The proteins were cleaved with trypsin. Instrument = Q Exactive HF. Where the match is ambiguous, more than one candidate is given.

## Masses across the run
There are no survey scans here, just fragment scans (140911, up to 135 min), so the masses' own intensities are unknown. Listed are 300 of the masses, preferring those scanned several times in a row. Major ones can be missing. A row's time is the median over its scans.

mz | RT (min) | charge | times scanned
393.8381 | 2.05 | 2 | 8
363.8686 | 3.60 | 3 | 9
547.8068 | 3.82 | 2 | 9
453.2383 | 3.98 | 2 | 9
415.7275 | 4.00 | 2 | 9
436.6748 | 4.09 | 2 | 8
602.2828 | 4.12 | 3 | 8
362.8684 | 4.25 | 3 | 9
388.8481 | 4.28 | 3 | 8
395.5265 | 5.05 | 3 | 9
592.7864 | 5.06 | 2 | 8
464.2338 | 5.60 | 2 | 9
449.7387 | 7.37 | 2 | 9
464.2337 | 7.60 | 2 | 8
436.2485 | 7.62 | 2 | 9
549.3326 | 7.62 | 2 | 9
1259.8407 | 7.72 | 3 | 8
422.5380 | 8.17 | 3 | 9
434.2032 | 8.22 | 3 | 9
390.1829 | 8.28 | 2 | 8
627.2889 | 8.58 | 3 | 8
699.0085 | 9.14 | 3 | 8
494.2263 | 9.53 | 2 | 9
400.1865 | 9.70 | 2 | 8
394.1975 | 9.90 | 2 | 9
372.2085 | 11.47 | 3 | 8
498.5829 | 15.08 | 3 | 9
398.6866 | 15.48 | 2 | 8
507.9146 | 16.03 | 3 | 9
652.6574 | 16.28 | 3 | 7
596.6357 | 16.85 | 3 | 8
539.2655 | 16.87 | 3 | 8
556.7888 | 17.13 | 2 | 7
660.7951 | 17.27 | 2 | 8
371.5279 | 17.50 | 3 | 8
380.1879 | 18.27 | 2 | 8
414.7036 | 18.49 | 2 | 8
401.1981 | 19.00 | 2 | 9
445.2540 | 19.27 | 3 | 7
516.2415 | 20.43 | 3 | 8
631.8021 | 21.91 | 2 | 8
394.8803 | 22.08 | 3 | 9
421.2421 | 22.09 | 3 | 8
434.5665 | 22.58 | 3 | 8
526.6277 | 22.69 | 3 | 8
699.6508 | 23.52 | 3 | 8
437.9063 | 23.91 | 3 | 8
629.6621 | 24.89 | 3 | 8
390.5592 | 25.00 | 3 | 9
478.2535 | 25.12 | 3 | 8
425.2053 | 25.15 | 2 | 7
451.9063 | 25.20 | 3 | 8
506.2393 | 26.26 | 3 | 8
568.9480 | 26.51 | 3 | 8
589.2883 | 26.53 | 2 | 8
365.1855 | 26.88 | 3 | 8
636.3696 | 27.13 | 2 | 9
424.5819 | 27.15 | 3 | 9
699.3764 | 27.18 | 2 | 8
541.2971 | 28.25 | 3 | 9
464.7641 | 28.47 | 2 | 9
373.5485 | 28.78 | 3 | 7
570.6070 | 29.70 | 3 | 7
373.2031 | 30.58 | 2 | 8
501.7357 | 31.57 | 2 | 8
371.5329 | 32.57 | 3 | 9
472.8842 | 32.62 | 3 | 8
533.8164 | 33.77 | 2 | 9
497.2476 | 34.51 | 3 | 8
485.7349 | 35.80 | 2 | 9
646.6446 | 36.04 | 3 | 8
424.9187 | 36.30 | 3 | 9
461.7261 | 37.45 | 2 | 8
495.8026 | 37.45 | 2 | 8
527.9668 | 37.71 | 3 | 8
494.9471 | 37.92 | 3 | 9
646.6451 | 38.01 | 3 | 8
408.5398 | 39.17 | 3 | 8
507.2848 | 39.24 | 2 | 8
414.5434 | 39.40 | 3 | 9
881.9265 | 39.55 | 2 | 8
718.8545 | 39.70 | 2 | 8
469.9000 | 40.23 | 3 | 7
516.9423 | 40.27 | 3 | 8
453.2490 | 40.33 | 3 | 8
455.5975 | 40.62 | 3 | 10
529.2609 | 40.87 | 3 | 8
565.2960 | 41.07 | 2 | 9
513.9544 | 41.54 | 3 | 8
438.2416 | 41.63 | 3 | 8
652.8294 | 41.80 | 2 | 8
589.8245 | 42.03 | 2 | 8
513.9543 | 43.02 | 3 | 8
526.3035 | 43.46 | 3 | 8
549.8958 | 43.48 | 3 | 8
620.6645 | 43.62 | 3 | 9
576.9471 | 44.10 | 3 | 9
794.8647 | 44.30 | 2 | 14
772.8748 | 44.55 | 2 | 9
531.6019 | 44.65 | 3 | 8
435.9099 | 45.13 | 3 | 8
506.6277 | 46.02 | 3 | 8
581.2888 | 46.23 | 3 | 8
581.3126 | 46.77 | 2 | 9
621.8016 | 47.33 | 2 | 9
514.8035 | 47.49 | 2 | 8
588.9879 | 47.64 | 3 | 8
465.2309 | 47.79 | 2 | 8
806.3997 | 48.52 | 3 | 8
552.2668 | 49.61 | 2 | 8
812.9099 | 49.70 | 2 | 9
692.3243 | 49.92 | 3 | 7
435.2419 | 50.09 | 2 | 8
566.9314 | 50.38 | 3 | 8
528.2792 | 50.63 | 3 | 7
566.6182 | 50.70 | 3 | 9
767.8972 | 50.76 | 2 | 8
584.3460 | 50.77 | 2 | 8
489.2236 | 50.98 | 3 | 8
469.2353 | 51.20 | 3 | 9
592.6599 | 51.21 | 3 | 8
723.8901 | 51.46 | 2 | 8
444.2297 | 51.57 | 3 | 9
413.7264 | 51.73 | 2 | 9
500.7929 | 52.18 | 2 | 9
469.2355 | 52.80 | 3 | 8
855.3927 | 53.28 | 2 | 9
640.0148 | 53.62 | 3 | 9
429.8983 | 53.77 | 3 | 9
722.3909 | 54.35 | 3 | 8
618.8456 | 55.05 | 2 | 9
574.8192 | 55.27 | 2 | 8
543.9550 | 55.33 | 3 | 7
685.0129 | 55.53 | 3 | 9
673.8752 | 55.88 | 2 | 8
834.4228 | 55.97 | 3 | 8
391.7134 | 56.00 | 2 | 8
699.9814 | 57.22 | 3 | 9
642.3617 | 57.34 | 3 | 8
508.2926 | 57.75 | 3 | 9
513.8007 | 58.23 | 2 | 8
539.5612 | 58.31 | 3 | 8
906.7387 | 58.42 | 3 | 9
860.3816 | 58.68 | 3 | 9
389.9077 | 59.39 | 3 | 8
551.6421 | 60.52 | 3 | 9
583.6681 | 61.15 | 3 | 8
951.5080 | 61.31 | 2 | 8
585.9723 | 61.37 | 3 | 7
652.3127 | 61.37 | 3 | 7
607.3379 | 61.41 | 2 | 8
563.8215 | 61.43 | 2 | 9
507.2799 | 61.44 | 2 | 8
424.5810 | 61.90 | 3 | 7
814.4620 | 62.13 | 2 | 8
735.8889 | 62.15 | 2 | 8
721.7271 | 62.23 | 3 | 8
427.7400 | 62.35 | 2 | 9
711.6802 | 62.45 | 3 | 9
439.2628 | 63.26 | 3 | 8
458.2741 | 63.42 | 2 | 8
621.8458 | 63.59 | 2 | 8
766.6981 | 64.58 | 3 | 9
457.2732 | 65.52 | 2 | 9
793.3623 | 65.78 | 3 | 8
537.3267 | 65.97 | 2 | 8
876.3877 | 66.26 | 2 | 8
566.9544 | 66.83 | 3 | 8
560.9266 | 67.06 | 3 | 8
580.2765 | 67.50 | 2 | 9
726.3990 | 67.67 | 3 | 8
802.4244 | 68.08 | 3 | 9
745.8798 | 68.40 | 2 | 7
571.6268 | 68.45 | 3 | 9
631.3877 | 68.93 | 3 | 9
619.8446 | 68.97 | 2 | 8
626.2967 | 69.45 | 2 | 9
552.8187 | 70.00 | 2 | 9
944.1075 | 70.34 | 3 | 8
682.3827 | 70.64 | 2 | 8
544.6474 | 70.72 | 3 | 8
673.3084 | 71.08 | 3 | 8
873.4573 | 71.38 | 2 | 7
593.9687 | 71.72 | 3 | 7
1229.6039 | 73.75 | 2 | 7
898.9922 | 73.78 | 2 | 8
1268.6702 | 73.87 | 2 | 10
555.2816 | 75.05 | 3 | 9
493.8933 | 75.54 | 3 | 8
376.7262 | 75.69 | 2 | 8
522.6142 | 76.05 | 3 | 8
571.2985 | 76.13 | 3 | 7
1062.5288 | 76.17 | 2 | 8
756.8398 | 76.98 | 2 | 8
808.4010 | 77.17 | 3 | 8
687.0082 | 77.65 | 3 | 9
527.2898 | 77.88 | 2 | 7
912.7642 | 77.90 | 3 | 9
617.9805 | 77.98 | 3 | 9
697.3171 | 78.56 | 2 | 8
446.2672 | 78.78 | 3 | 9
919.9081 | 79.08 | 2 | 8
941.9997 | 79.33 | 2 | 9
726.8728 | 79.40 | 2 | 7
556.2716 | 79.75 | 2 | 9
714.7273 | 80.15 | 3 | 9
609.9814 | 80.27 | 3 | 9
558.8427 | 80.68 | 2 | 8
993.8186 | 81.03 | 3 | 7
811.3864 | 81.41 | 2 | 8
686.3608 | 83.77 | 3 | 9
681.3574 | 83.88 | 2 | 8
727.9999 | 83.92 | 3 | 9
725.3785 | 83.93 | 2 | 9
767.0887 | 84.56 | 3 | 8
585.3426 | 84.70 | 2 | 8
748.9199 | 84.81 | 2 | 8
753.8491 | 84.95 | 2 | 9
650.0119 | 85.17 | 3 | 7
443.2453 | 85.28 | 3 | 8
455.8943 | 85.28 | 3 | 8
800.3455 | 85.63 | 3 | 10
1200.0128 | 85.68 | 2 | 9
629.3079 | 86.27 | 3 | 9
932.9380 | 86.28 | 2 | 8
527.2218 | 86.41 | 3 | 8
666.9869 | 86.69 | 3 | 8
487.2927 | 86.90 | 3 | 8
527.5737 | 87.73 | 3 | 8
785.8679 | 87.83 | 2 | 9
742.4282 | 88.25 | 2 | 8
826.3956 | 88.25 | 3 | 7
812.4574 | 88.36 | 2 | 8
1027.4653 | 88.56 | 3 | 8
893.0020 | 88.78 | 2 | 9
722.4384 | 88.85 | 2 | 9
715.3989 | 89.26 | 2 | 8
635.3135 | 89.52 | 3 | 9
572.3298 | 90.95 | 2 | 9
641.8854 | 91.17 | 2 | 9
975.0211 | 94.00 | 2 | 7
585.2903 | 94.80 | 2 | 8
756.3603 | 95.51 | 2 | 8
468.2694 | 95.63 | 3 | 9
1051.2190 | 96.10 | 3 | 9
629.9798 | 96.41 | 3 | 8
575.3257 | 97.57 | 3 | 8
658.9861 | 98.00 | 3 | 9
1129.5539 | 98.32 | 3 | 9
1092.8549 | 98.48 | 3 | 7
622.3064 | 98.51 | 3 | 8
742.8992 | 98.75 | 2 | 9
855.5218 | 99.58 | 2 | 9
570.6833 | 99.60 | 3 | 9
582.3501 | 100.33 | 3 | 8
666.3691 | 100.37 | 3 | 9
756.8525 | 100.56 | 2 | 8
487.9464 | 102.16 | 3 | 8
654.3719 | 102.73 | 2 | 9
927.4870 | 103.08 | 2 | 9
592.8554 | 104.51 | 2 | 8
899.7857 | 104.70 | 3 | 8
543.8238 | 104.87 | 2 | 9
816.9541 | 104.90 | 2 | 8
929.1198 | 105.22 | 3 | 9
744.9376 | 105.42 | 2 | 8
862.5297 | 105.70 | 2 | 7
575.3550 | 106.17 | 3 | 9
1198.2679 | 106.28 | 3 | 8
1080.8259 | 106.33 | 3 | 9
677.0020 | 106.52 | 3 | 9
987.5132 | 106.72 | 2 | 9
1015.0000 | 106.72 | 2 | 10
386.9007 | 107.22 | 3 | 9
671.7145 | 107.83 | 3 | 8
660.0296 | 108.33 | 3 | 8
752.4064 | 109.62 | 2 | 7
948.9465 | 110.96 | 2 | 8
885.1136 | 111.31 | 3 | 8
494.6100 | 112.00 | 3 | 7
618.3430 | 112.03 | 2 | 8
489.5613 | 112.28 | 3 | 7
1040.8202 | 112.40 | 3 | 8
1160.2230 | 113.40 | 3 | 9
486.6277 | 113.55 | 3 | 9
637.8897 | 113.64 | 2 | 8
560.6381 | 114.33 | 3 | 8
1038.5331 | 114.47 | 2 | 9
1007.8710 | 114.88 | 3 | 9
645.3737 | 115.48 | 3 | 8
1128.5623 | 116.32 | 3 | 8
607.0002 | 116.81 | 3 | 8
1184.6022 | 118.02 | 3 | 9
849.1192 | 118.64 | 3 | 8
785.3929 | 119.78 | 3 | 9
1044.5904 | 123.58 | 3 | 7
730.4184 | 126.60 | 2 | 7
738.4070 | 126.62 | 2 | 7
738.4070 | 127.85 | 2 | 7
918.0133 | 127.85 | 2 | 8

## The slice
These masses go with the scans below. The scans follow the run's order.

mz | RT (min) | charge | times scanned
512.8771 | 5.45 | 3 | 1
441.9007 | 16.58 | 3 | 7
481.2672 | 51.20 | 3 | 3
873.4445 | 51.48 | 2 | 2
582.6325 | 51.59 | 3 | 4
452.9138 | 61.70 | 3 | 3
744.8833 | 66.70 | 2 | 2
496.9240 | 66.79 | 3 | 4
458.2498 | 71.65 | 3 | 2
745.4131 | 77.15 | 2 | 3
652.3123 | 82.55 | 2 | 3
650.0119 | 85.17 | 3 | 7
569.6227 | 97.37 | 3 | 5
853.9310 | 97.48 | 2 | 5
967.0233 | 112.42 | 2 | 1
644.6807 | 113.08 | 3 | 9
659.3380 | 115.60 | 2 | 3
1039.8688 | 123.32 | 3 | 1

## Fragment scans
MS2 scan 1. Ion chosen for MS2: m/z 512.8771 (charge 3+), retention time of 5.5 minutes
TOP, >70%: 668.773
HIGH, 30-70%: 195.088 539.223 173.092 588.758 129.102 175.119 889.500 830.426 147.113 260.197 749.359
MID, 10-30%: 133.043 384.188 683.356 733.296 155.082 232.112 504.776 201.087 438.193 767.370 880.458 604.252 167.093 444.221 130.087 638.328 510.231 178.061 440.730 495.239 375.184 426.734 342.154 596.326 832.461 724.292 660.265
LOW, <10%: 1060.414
Peptide: AEC[+57.0215]VSDRDC[+57.0215]PGDR
ID confidence: 99%
Assignments:
ion	m/z
y11^2	668.773
y9^2	539.223
a2	173.092
y10^2	588.758
y1	175.119
Imm-C(cam)	133.043
y12^2	733.296
internal-PG	155.082
b2	201.087
y7^2	438.193
y5	604.252
y4	444.221
y12-H2O^2	724.292
y11-NH3^2	660.265
y9-NH3	1060.414
Probably mixed in: HGDSLKEIK, 2+, precursor 513.78. Ions: y1 147.113, b2 195.088, y2 260.197, b5 510.231, b6 638.328, b7 767.370, b8 880.458, y8 889.500

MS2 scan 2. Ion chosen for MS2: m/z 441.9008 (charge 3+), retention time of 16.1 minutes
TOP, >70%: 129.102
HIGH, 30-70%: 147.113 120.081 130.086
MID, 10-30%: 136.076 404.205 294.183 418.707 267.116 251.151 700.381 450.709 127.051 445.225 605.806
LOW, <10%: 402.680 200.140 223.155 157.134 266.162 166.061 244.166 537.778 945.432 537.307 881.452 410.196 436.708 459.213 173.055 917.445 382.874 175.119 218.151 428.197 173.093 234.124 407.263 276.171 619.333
Peptide: LHKYM[+15.9949]NNIFK
ID confidence: 99%
Assignments:
ion	m/z
y1-H2O	129.102
y1	147.113
Imm-F	120.081
y1-NH3	130.086
Imm-Y	136.076
y9^3	404.205
y2	294.183
b2	251.151
b7-NH3^2	450.709
y9^2	605.806
a2	223.155
internal-HK	266.162
y7	945.432
y7-CH4SO	881.452
b7^2	459.213
b7	917.445
y3	407.263
y2-H2O	276.171

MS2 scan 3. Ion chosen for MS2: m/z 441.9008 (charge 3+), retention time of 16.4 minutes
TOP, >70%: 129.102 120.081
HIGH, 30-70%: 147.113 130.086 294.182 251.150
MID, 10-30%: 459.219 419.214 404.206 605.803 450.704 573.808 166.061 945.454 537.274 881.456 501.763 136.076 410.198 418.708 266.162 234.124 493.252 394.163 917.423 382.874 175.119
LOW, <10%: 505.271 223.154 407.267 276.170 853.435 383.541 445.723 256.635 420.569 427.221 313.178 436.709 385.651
Same precursor as scan 2 and at about the same time. Shared peaks include scan 2's b2, b7^2, y1, y2, y3, y7, y9^2 and y9^3.
Peptide: LHKYM[+15.9949]NNIFK
ID confidence: 99%
Assignments:
ion	m/z
y1-H2O	129.102
Imm-F	120.081
y1	147.113
y1-NH3	130.086
y2	294.182
b2	251.150
b7^2	459.219
y9^3	404.206
y9^2	605.803
b7-NH3^2	450.704
y9-CH4SO^2	573.808
y7	945.454
y8^2	537.274
y7-CH4SO	881.456
Imm-Y	136.076
internal-HK	266.162
b7	917.423
a2	223.154
y3	407.267
y2-H2O	276.170
b7-CH4SO	853.435
precursor-CH4SO^3	420.569

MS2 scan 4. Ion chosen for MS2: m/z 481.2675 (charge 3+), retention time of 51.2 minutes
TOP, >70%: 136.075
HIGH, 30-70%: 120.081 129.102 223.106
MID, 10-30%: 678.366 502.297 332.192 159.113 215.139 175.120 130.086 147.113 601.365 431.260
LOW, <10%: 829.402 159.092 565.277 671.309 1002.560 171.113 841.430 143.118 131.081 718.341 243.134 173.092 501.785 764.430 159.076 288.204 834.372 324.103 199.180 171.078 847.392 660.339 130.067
Peptide: KLYC[+57.0215]IYVAVGQK
ID confidence: 99%
Assignments:
ion	m/z
Imm-Y	136.075
y1-H2O	129.102
b5	678.366
y5	502.297
y3	332.192
y1-NH3	130.086
y1	147.113
y6	601.365
y4	431.260
b4	565.277
internal-VA	171.113
b6	841.430
internal-VA-CO	143.118
y7	764.430
internal-YC[+57.0215]	324.103

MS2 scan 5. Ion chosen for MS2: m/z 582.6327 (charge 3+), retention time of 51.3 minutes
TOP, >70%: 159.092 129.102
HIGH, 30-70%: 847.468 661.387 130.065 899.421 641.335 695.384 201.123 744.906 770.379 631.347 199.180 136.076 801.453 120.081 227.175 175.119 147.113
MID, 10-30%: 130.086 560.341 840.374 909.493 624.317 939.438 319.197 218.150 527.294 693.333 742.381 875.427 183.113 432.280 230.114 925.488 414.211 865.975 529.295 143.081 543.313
Peptide: QREINEEWTQITAK
ID confidence: 99%
Assignments:
ion	m/z
Imm-W	159.092
y1-H2O	129.102
y7	847.468
y6	661.387
b7	899.421
b5	641.335
y2-NH3	201.123
b6	770.379
y1	147.113
y1-NH3	130.086
y5	560.341
y3	319.197
y2	218.150
b4	527.294
a6	742.381
y4	432.280
internal-TQ	230.114
b3	414.211
y5-NH3	543.313

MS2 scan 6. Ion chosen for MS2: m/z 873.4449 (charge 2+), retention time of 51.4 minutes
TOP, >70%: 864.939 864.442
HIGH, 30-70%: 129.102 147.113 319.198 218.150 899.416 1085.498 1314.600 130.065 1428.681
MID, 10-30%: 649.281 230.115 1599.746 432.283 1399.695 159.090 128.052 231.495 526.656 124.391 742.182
Same neutral mass as scan 5, at another charge and at about the same time. Recurring here: that scan's b7, y1, y2, y3 and y4.
Peptide: QREINEEWTQITAK
ID confidence: 90%
Assignments:
ion	m/z
precursor-NH3^2	864.939
precursor-H2O^2	864.442
y1-H2O	129.102
y1	147.113
y3	319.198
y2	218.150
b7	899.416
b8	1085.498
b10	1314.600
internal-TQ	230.115
b13	1599.746
y4	432.283
Imm-W	159.090

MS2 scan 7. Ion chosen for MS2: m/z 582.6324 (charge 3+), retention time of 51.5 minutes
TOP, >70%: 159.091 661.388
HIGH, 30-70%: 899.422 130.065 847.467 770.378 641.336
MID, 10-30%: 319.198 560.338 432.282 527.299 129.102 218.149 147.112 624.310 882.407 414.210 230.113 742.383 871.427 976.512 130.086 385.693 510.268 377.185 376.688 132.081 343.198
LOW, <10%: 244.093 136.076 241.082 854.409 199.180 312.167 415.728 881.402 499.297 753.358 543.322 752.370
Same neutral mass as scan 6, at another charge and at about the same time. Shared peaks include that scan's b7, y1, y2, y3 and y4.
Peptide: QREINEEWTQITAK
ID confidence: 99%
Assignments:
ion	m/z
Imm-W	159.091
y6	661.388
b7	899.422
y7	847.467
b6	770.378
b5	641.336
y3	319.198
y5	560.338
y4	432.282
b4	527.299
y1-H2O	129.102
y2	218.149
y1	147.112
b5-NH3	624.310
b3	414.210
internal-TQ	230.113
a6	742.383
a7	871.427
y8	976.512
y1-NH3	130.086
b6^2	385.693
b4-NH3	510.268
b6-H2O^2	376.688
internal-TQI	343.198
internal-NE	244.093
b5-H2O^2	312.167
y7-NH3^2	415.728
a4	499.297
b6-NH3	753.358
b6-H2O	752.370

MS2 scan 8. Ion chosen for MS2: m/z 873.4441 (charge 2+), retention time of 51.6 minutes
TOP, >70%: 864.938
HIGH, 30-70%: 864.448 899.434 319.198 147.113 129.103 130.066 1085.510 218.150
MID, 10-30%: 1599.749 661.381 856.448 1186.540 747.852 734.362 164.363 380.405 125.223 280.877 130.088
The same precursor as scan 6 and at about the same time. Recurring here: scan 6's b7, b8, b13, y1, y2 and y3.
Peptide: QREINEEWTQITAK
ID confidence: 90%
Assignments:
ion	m/z
precursor-NH3^2	864.938
precursor-H2O^2	864.448
b7	899.434
y3	319.198
y1	147.113
y1-H2O	129.103
b8	1085.510
y2	218.150
b13	1599.749
y6	661.381
b9	1186.540
y1-NH3	130.088

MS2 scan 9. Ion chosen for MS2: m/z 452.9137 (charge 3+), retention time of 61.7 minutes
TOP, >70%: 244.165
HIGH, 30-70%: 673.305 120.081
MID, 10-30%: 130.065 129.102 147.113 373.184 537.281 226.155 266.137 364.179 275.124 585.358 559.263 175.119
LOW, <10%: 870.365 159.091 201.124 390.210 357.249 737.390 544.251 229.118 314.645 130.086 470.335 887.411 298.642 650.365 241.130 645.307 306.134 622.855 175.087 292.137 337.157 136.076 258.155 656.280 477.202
Peptide: TRDWNVDLIPK
ID confidence: 99%
Assignments:
ion	m/z
y2	244.165
b5	673.305
y1-H2O	129.102
y1	147.113
b3	373.184
y2-H2O	226.155
y5	585.358
b4	559.263
Imm-W	159.091
internal-DL-CO	201.124
y3	357.249
internal-DL	229.118
y1-NH3	130.086
y4	470.335
b2-NH3	241.130
a5	645.307
b5^2	337.157
b2	258.155
b5-NH3	656.280

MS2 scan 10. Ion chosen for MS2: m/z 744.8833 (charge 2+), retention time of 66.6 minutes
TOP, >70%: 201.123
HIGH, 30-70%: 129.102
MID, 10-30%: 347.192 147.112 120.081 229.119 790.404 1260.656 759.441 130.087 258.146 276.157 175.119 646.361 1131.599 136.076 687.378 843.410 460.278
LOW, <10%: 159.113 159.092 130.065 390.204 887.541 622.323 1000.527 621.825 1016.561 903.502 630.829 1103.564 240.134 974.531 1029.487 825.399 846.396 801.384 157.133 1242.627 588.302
Peptide: DIEDEKLWIAEK
ID confidence: 99%
Assignments:
ion	m/z
a2	201.123
y1-H2O	129.102
y3	347.192
y1	147.112
b2	229.119
y10	1260.656
y6	759.441
y1-NH3	130.087
y2-H2O	258.146
y2	276.157
y5	646.361
y9	1131.599
y11^2	687.378
b7	843.410
y4	460.278
Imm-W	159.092
y7	887.541
y10-NH3^2	622.323
y10-H2O^2	621.825
y8	1016.561
y10^2	630.829
b8	1029.487
b7-H2O	825.399
y10-H2O	1242.627

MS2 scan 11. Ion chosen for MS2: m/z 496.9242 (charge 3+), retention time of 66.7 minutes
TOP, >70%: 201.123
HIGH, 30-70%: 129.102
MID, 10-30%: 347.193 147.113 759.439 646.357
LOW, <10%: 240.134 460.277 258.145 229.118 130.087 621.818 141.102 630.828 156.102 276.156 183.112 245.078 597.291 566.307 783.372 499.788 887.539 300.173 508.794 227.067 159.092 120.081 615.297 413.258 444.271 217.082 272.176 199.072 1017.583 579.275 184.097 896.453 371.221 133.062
The same neutral mass as scan 10, in a different charge state and at about the same time. Shared peaks include that scan's y1, y2, y3, y4, y5, y6, y7 and y10^2.
Peptide: DIEDEKLWIAEK
ID confidence: 99%
Assignments:
ion	m/z
a2	201.123
y1-H2O	129.102
y3	347.193
y1	147.113
y6	759.439
y5	646.357
y4	460.277
y2-H2O	258.145
b2	229.118
y1-NH3	130.087
y10-H2O^2	621.818
y10^2	630.828
y2	276.156
internal-ED	245.078
y9^2	566.307
y8-H2O^2	499.788
y7	887.539
internal-LW	300.173
y8^2	508.794
internal-ED-H2O	227.067
Imm-W	159.092
internal-LWI	413.258
y7^2	444.271
internal-ED-CO	217.082
internal-LW-CO	272.176
y6-H2O^2	371.221

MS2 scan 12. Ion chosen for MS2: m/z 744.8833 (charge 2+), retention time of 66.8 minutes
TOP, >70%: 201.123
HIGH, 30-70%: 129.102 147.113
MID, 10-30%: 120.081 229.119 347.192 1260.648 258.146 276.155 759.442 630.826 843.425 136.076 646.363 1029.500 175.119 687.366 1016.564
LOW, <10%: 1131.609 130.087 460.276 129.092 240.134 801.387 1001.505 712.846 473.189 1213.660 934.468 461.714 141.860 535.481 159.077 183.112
The same precursor as scan 10 and at about the same time. Recurring here: scan 10's y4, y5, y6, y8, y9, y10, y10^2 and y11^2.
Peptide: DIEDEKLWIAEK
ID confidence: 99%
Assignments:
ion	m/z
a2	201.123
y1-H2O	129.102
y1	147.113
b2	229.119
y3	347.192
y10	1260.648
y2-H2O	258.146
y2	276.155
y6	759.442
y10^2	630.826
b7	843.425
y5	646.363
b8	1029.500
y11^2	687.366
y8	1016.564
y9	1131.609
y1-NH3	130.087
y4	460.276
b4	473.189

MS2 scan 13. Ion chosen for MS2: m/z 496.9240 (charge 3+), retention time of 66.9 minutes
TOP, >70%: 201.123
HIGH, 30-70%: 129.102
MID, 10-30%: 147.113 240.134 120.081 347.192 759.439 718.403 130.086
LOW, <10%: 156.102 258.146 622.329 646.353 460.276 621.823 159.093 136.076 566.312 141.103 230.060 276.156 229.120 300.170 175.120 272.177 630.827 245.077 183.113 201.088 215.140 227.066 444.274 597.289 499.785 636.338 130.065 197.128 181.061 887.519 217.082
Same precursor as scan 11 and at about the same time. Shared peaks include that scan's y2, y3, y4, y5, y6, y7^2, y9^2 and y10^2.
Peptide: DIEDEKLWIAEK
ID confidence: 99%
Assignments:
ion	m/z
a2	201.123
y1-H2O	129.102
y1	147.113
y3	347.192
y6	759.439
y1-NH3	130.086
y2-H2O	258.146
y10-H2O^2 iso1	622.329
y5	646.353
y4	460.276
y10-H2O^2	621.823
Imm-W	159.093
y9^2	566.312
y2	276.156
b2	229.120
internal-LW	300.170
internal-LW-CO	272.177
y10^2	630.827
internal-ED	245.077
internal-AE	201.088
internal-ED-H2O	227.066
y7^2	444.274
y8-H2O^2	499.785
internal-ED-CO	217.082

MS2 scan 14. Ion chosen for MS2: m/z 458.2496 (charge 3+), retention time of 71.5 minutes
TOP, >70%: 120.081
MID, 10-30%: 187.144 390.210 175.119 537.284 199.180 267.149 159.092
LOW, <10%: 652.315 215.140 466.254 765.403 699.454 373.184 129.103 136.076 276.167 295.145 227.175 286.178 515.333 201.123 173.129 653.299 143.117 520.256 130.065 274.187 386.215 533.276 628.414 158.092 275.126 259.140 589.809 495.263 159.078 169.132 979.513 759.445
Peptide: FFVTIIDAPGHR
ID confidence: 99%
Assignments:
ion	m/z
Imm-F	120.081
internal-TI-CO	187.144
y1	175.119
y5	537.284
internal-II-CO	199.180
a2	267.149
y6	652.315
internal-TI	215.140
y4	466.254
y7	765.403
b2	295.145
internal-II	227.175
internal-VT	201.123
internal-VT-CO	173.129
y5-NH3	520.256
y1-NH3	158.092
b4	495.263

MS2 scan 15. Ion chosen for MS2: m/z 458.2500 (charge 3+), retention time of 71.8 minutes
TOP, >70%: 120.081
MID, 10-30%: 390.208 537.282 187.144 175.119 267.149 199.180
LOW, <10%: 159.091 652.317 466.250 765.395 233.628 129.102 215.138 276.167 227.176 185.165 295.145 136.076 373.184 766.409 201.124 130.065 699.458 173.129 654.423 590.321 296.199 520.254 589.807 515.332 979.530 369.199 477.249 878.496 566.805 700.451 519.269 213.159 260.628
The same precursor as scan 14 and at about the same time. Shared peaks include that scan's b2, y1, y4, y5, y6 and y7.
Peptide: FFVTIIDAPGHR
ID confidence: 99%
Assignments:
ion	m/z
Imm-F	120.081
y5	537.282
internal-TI-CO	187.144
y1	175.119
a2	267.149
internal-II-CO	199.180
y6	652.317
y4	466.250
y7	765.395
y4^2	233.628
internal-TI	215.138
internal-II	227.176
b2	295.145
internal-VT	201.124
internal-VT-CO	173.129
y5-NH3	520.254
y9	979.530
y3	369.199
b4-H2O	477.249
y8	878.496

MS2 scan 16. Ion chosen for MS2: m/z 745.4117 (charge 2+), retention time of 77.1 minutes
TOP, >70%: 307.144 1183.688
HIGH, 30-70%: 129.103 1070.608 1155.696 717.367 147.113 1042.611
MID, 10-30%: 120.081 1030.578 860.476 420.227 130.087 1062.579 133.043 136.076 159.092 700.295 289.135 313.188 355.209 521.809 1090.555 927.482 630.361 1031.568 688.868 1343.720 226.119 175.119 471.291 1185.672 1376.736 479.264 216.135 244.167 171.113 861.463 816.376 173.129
Peptide: LGGTVFREPILC[+57.0215]K
ID confidence: 99%
Assignments:
ion	m/z
y2	307.144
b11	1183.688
y1-H2O	129.103
b10	1070.608
a11	1155.696
y1	147.113
a10	1042.611
Imm-F	120.081
b8	860.476
y3	420.227
y1-NH3	130.087
y8	1062.579
Imm-C(cam)	133.043
y2-H2O	289.135
y5	630.361
y12^2	688.868
b12	1343.720
y12	1376.736
b9^2	479.264
b2	171.113

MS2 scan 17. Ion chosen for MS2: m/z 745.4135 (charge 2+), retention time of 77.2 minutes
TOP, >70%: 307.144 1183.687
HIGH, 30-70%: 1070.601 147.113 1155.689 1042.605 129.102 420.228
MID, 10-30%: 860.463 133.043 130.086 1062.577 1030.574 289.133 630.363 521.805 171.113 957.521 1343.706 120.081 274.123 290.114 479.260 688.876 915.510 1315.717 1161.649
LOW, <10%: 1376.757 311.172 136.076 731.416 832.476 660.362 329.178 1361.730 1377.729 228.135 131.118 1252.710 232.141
The same precursor as scan 16 and at about the same time. Shared peaks include that scan's b11, b12, y1, y2, y3, y5, y8 and y12^2.
Peptide: LGGTVFREPILC[+57.0215]K
ID confidence: 99%
Assignments:
ion	m/z
y2	307.144
b11	1183.687
b10	1070.601
y1	147.113
a11	1155.689
a10	1042.605
y1-H2O	129.102
y3	420.228
b8	860.463
Imm-C(cam)	133.043
y1-NH3	130.086
y8	1062.577
y2-H2O	289.133
y5	630.363
b2	171.113
b9	957.521
b12	1343.706
Imm-F	120.081
internal-LC[+57.0215]	274.123
y2-NH3	290.114
b9^2	479.260
y12^2	688.876
y7	915.510
a12	1315.717
y9	1161.649
b4-H2O	311.172
b7	731.416
y11^2	660.362
b4	329.178
b3	228.135

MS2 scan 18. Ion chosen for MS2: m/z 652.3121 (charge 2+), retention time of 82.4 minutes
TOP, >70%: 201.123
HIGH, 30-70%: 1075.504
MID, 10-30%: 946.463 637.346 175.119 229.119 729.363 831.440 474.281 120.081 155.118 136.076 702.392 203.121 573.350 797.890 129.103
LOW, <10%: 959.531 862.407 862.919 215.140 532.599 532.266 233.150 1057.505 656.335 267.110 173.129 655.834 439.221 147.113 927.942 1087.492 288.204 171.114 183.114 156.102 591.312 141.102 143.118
Peptide: DIEDEEVWIR
ID confidence: 99%
Assignments:
ion	m/z
a2	201.123
y8	1075.504
y7	946.463
y1	175.119
b2	229.119
y6	831.440
y3	474.281
y5	702.392
y4	573.350
y8-H2O	1057.505
y2	288.204

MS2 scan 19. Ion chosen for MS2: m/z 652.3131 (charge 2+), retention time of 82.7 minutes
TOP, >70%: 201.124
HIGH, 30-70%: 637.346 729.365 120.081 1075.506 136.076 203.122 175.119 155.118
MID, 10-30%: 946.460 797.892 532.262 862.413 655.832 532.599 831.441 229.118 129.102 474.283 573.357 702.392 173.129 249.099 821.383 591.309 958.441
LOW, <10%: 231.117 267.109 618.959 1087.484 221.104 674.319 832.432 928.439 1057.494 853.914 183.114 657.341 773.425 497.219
Same precursor as scan 18 and at about the same time. Shared peaks include scan 18's b2, y1, y3, y4, y5, y6, y7 and y8.
Peptide: DIEDEEVWIR
ID confidence: 99%
Assignments:
ion	m/z
a2	201.124
y8	1075.506
y1	175.119
y7	946.460
y6	831.441
b2	229.118
y3	474.283
y4	573.357
y5	702.392
y7-H2O	928.439
y8-H2O	1057.494

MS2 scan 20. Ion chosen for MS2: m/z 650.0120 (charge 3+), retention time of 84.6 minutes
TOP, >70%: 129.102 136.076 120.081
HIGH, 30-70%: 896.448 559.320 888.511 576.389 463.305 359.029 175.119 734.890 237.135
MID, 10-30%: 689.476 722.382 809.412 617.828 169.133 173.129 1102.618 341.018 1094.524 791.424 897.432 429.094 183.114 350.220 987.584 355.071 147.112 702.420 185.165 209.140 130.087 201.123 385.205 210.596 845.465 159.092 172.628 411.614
Peptide: HVLIILTDM[+15.9949]SSYAEALR
ID confidence: 99%
Assignments:
ion	m/z
Imm-Y	136.076
y8	896.448
y5	559.320
b5	576.389
b4	463.305
y1	175.119
b2	237.135
b6	689.476
y6	722.382
y7	809.412
b3	350.220
a2	209.140
internal-AEAL	385.205

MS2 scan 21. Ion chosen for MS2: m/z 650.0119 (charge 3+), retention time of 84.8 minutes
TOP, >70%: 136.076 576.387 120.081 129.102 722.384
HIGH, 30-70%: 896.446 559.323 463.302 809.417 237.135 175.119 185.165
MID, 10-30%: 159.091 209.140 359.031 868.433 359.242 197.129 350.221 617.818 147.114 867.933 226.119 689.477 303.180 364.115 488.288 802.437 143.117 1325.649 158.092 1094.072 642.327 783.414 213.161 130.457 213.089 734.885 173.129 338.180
The same precursor as scan 20 and at about the same time. Recurring here: scan 20's b4, b5, b6, y1, y5, y6, y7 and y8.
Peptide: HVLIILTDM[+15.9949]SSYAEALR
ID confidence: 99%
Assignments:
ion	m/z
Imm-Y	136.076
b5	576.387
y6	722.384
y8	896.446
y5	559.323
b4	463.302
y7	809.417
b2	237.135
y1	175.119
internal-VL-CO	185.165
a2	209.140
y3	359.242
b3	350.221
b6	689.477
internal-TDM[+15.9949]	364.115
y4	488.288
y1-NH3	158.092
internal-VL	213.161

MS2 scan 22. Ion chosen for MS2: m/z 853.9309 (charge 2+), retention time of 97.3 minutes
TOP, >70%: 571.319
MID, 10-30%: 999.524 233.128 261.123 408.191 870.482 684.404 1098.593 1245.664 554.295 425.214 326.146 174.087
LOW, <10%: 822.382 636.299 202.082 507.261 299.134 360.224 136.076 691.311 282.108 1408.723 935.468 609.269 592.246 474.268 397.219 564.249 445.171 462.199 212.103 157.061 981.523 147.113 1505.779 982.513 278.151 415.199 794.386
Peptide: NSPYFVEWIPNNVK
ID confidence: 99%
Assignments:
ion	m/z
y5	571.319
y8	999.524
internal-PY-CO	233.128
internal-PY	261.123
internal-PYF	408.191
y7	870.482
y6	684.404
y9	1098.593
y10	1245.664
y5-NH3	554.295
internal-PNNV	425.214
internal-PNN	326.146
a2	174.087
internal-PYFVEW	822.382
internal-PYFVE	636.299
b2	202.082
internal-PYFV	507.261
b3	299.134
y3	360.224
Imm-Y	136.076
b6-NH3	691.311
b3-NH3	282.108
y11	1408.723
b5	609.269
b5-NH3	592.246
y4	474.268
b4-NH3	445.171
b4	462.199
internal-PN	212.103
y8-H2O	981.523
y1	147.113
y12	1505.779
internal-VEW	415.199

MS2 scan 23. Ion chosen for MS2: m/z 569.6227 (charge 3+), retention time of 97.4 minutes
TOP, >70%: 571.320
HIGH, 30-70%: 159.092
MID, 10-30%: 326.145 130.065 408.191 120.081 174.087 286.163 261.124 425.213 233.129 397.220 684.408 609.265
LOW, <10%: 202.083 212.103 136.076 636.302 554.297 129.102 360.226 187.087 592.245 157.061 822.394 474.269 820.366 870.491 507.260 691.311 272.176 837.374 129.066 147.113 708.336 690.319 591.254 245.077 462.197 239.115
The same neutral mass as scan 22, at another charge and at about the same time. The peaks in common include that scan's b4, b5, y1, y3, y4, y5, y6 and y7.
Peptide: NSPYFVEWIPNNVK
ID confidence: 99%
Assignments:
ion	m/z
y5	571.320
Imm-W	159.092
internal-PNN	326.145
internal-PYF	408.191
Imm-F	120.081
a2	174.087
y5^2	286.163
internal-PY	261.124
internal-PNNV	425.213
internal-PY-CO	233.129
y6	684.408
b5	609.265
b2	202.083
internal-PN	212.103
Imm-Y	136.076
internal-PYFVE	636.302
y5-NH3	554.297
y1-H2O	129.102
y3	360.226
b5-NH3	592.245
y4	474.269
b7-NH3	820.366
y7	870.491
internal-PYFV	507.260
b6-NH3	691.311
b7	837.374
y1	147.113
b6	708.336
b6-H2O	690.319
b5-H2O	591.254
b4	462.197

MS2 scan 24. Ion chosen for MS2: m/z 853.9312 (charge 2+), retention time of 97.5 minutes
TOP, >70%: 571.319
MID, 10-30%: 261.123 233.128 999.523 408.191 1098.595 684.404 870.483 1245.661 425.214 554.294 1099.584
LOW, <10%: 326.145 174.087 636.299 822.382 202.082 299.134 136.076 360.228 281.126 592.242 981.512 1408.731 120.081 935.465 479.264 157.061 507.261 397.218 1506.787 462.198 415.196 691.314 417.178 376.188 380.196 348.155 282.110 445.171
Same precursor as scan 22 and at about the same time. Recurring here: that scan's y3, y5, y6, y7, y8, y9, y10 and y11.
Peptide: NSPYFVEWIPNNVK
ID confidence: 99%
Assignments:
ion	m/z
y5	571.319
internal-PY	261.123
internal-PY-CO	233.128
y8	999.523
internal-PYF	408.191
y9	1098.595
y6	684.404
y7	870.483
y10	1245.661
internal-PNNV	425.214
y5-NH3	554.294
internal-PNN	326.145
a2	174.087
internal-PYFVE	636.299
internal-PYFVEW	822.382
b2	202.082
b3	299.134
Imm-Y	136.076
y3	360.228
b3-H2O	281.126
b5-NH3	592.242
y8-H2O	981.512
y11	1408.731
Imm-F	120.081
internal-PYFV	507.261
b4	462.198
internal-VEW	415.196
b6-NH3	691.314
internal-FVE	376.188
internal-SPY	348.155
b3-NH3	282.110
b4-NH3	445.171

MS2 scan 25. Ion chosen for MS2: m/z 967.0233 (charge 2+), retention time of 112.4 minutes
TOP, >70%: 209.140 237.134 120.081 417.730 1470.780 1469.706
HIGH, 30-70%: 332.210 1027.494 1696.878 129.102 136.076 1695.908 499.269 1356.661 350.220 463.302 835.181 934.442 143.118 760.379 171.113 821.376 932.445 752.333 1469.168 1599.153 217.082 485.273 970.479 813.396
Peptide: HVLIILTDMSSYAEALR selected as M+1
ID confidence: 70%
Assignments:
ion	m/z
a2	209.140
b2	237.134
y13	1469.706
b3-H2O	332.210
y9	1027.494
Imm-Y	136.076
y15	1695.908
y12	1356.661
b3	350.220
b4	463.302

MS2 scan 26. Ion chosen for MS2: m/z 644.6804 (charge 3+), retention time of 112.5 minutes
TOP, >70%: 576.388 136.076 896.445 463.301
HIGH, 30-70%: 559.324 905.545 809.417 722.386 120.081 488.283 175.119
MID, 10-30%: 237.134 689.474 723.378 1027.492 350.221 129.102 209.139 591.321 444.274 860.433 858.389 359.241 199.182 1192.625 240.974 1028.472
Relative to scan 21, the neutral mass is about 15.99 Da lighter. Recurring here: scan 21's b6, y1, y3, y4, y5, y6, y7 and y8.
Peptide: HVLIILTDMSSYAEALR
ID confidence: 99%
Assignments:
ion	m/z
b5	576.388
Imm-Y	136.076
y8	896.445
b4	463.301
y5	559.324
b8	905.545
y7	809.417
y6	722.386
y4	488.283
y1	175.119
b2	237.134
b6	689.474
y9	1027.492
b3	350.221
a2	209.139
b8-H2O^2	444.274
y3	359.241

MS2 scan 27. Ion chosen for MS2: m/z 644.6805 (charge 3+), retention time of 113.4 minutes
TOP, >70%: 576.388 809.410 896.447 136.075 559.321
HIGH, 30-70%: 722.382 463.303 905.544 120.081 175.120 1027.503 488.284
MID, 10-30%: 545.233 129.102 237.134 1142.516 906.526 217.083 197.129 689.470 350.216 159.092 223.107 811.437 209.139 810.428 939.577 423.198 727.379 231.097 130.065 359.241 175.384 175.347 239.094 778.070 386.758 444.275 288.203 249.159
Same precursor as scan 26. Shared peaks include scan 26's b8, y1, y3, y4, y5, y6, y7 and y8.
Peptide: HVLIILTDMSSYAEALR
ID confidence: 99%
Assignments:
ion	m/z
b5	576.388
y7	809.410
y8	896.447
Imm-Y	136.075
y5	559.321
y6	722.382
b4	463.303
b8	905.544
y1	175.120
y4	488.284
b2	237.134
y10	1142.516
internal-TD	217.083
b6	689.470
b3	350.216
a2	209.139
y3	359.241
b7-H2O^2	386.758
b8-H2O^2	444.275
y2	288.203

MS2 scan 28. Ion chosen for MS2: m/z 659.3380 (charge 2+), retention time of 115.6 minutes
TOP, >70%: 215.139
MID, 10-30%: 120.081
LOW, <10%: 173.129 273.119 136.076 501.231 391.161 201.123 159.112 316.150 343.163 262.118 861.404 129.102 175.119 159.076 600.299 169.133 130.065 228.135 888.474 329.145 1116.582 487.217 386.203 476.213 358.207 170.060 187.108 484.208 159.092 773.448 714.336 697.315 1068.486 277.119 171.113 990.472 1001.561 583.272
Peptide: SANIDVNFEIPV
ID confidence: 99%
Assignments:
ion	m/z
y2	215.139
Imm-F	120.081
b3	273.119
b5	501.231
internal-NFE	391.161
internal-NID	343.163
internal-NF	262.118
b8	861.404
b2	159.076
b6	600.299
internal-NI	228.135
internal-DVN	329.145
b4	386.203
internal-DVNF	476.213
a4	358.207
b5-NH3	484.208
b7	714.336
b7-NH3	697.315
internal-FE	277.119
b6-NH3	583.272
Probably mixed in: SLDLDSIIDAVR, 2+, precursor 658.86. Ions: y1 175.119, b2 201.123, b3 316.150, y7 773.448, y8 888.474, y9 1001.561, y10 1116.582

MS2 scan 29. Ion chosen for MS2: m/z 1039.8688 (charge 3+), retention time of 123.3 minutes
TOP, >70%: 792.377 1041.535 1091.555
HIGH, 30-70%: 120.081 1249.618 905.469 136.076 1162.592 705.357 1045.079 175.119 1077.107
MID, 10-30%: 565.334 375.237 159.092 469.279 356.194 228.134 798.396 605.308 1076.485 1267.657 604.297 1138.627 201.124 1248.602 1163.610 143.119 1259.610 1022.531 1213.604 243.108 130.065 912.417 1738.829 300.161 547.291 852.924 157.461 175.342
Peptide: AGNILLGEDGVVQIADFGVSAWLSTGGDLSR
ID confidence: 99%
Assignments:
ion	m/z
y8	792.377
y10	1091.555
Imm-F	120.081
y12	1249.618
y9	905.469
y11	1162.592
y7	705.357
y1	175.119
b6-NH3	565.334
y3	375.237
Imm-W	159.092
b5	469.279
b4	356.194
internal-NI	228.134
y6	604.297
b12	1138.627
internal-LS	201.124
y25-H2O^2	1259.610
b11-NH3	1022.531
b3	243.108
y17	1738.829
y5	547.291

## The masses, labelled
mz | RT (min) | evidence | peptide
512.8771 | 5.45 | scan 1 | AEC[+57.0215]VSDRDC[+57.0215]PGDR
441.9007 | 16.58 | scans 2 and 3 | LHKYM[+15.9949]NNIFK
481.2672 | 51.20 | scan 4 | KLYC[+57.0215]IYVAVGQK
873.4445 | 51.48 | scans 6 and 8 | QREINEEWTQITAK
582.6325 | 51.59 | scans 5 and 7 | QREINEEWTQITAK
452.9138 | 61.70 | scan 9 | TRDWNVDLIPK
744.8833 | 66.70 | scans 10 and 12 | DIEDEKLWIAEK
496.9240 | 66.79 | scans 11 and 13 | DIEDEKLWIAEK
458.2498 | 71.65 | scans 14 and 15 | FFVTIIDAPGHR
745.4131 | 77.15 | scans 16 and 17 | LGGTVFREPILC[+57.0215]K
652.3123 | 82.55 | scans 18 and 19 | DIEDEEVWIR
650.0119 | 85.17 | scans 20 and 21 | HVLIILTDM[+15.9949]SSYAEALR
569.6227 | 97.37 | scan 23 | NSPYFVEWIPNNVK
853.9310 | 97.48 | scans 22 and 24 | NSPYFVEWIPNNVK
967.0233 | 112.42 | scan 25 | HVLIILTDMSSYAEALR selected as M+1 (uncertain)
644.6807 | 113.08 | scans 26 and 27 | HVLIILTDMSSYAEALR
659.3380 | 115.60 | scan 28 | SANIDVNFEIPV
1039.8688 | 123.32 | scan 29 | AGNILLGEDGVVQIADFGVSAWLSTGGDLSR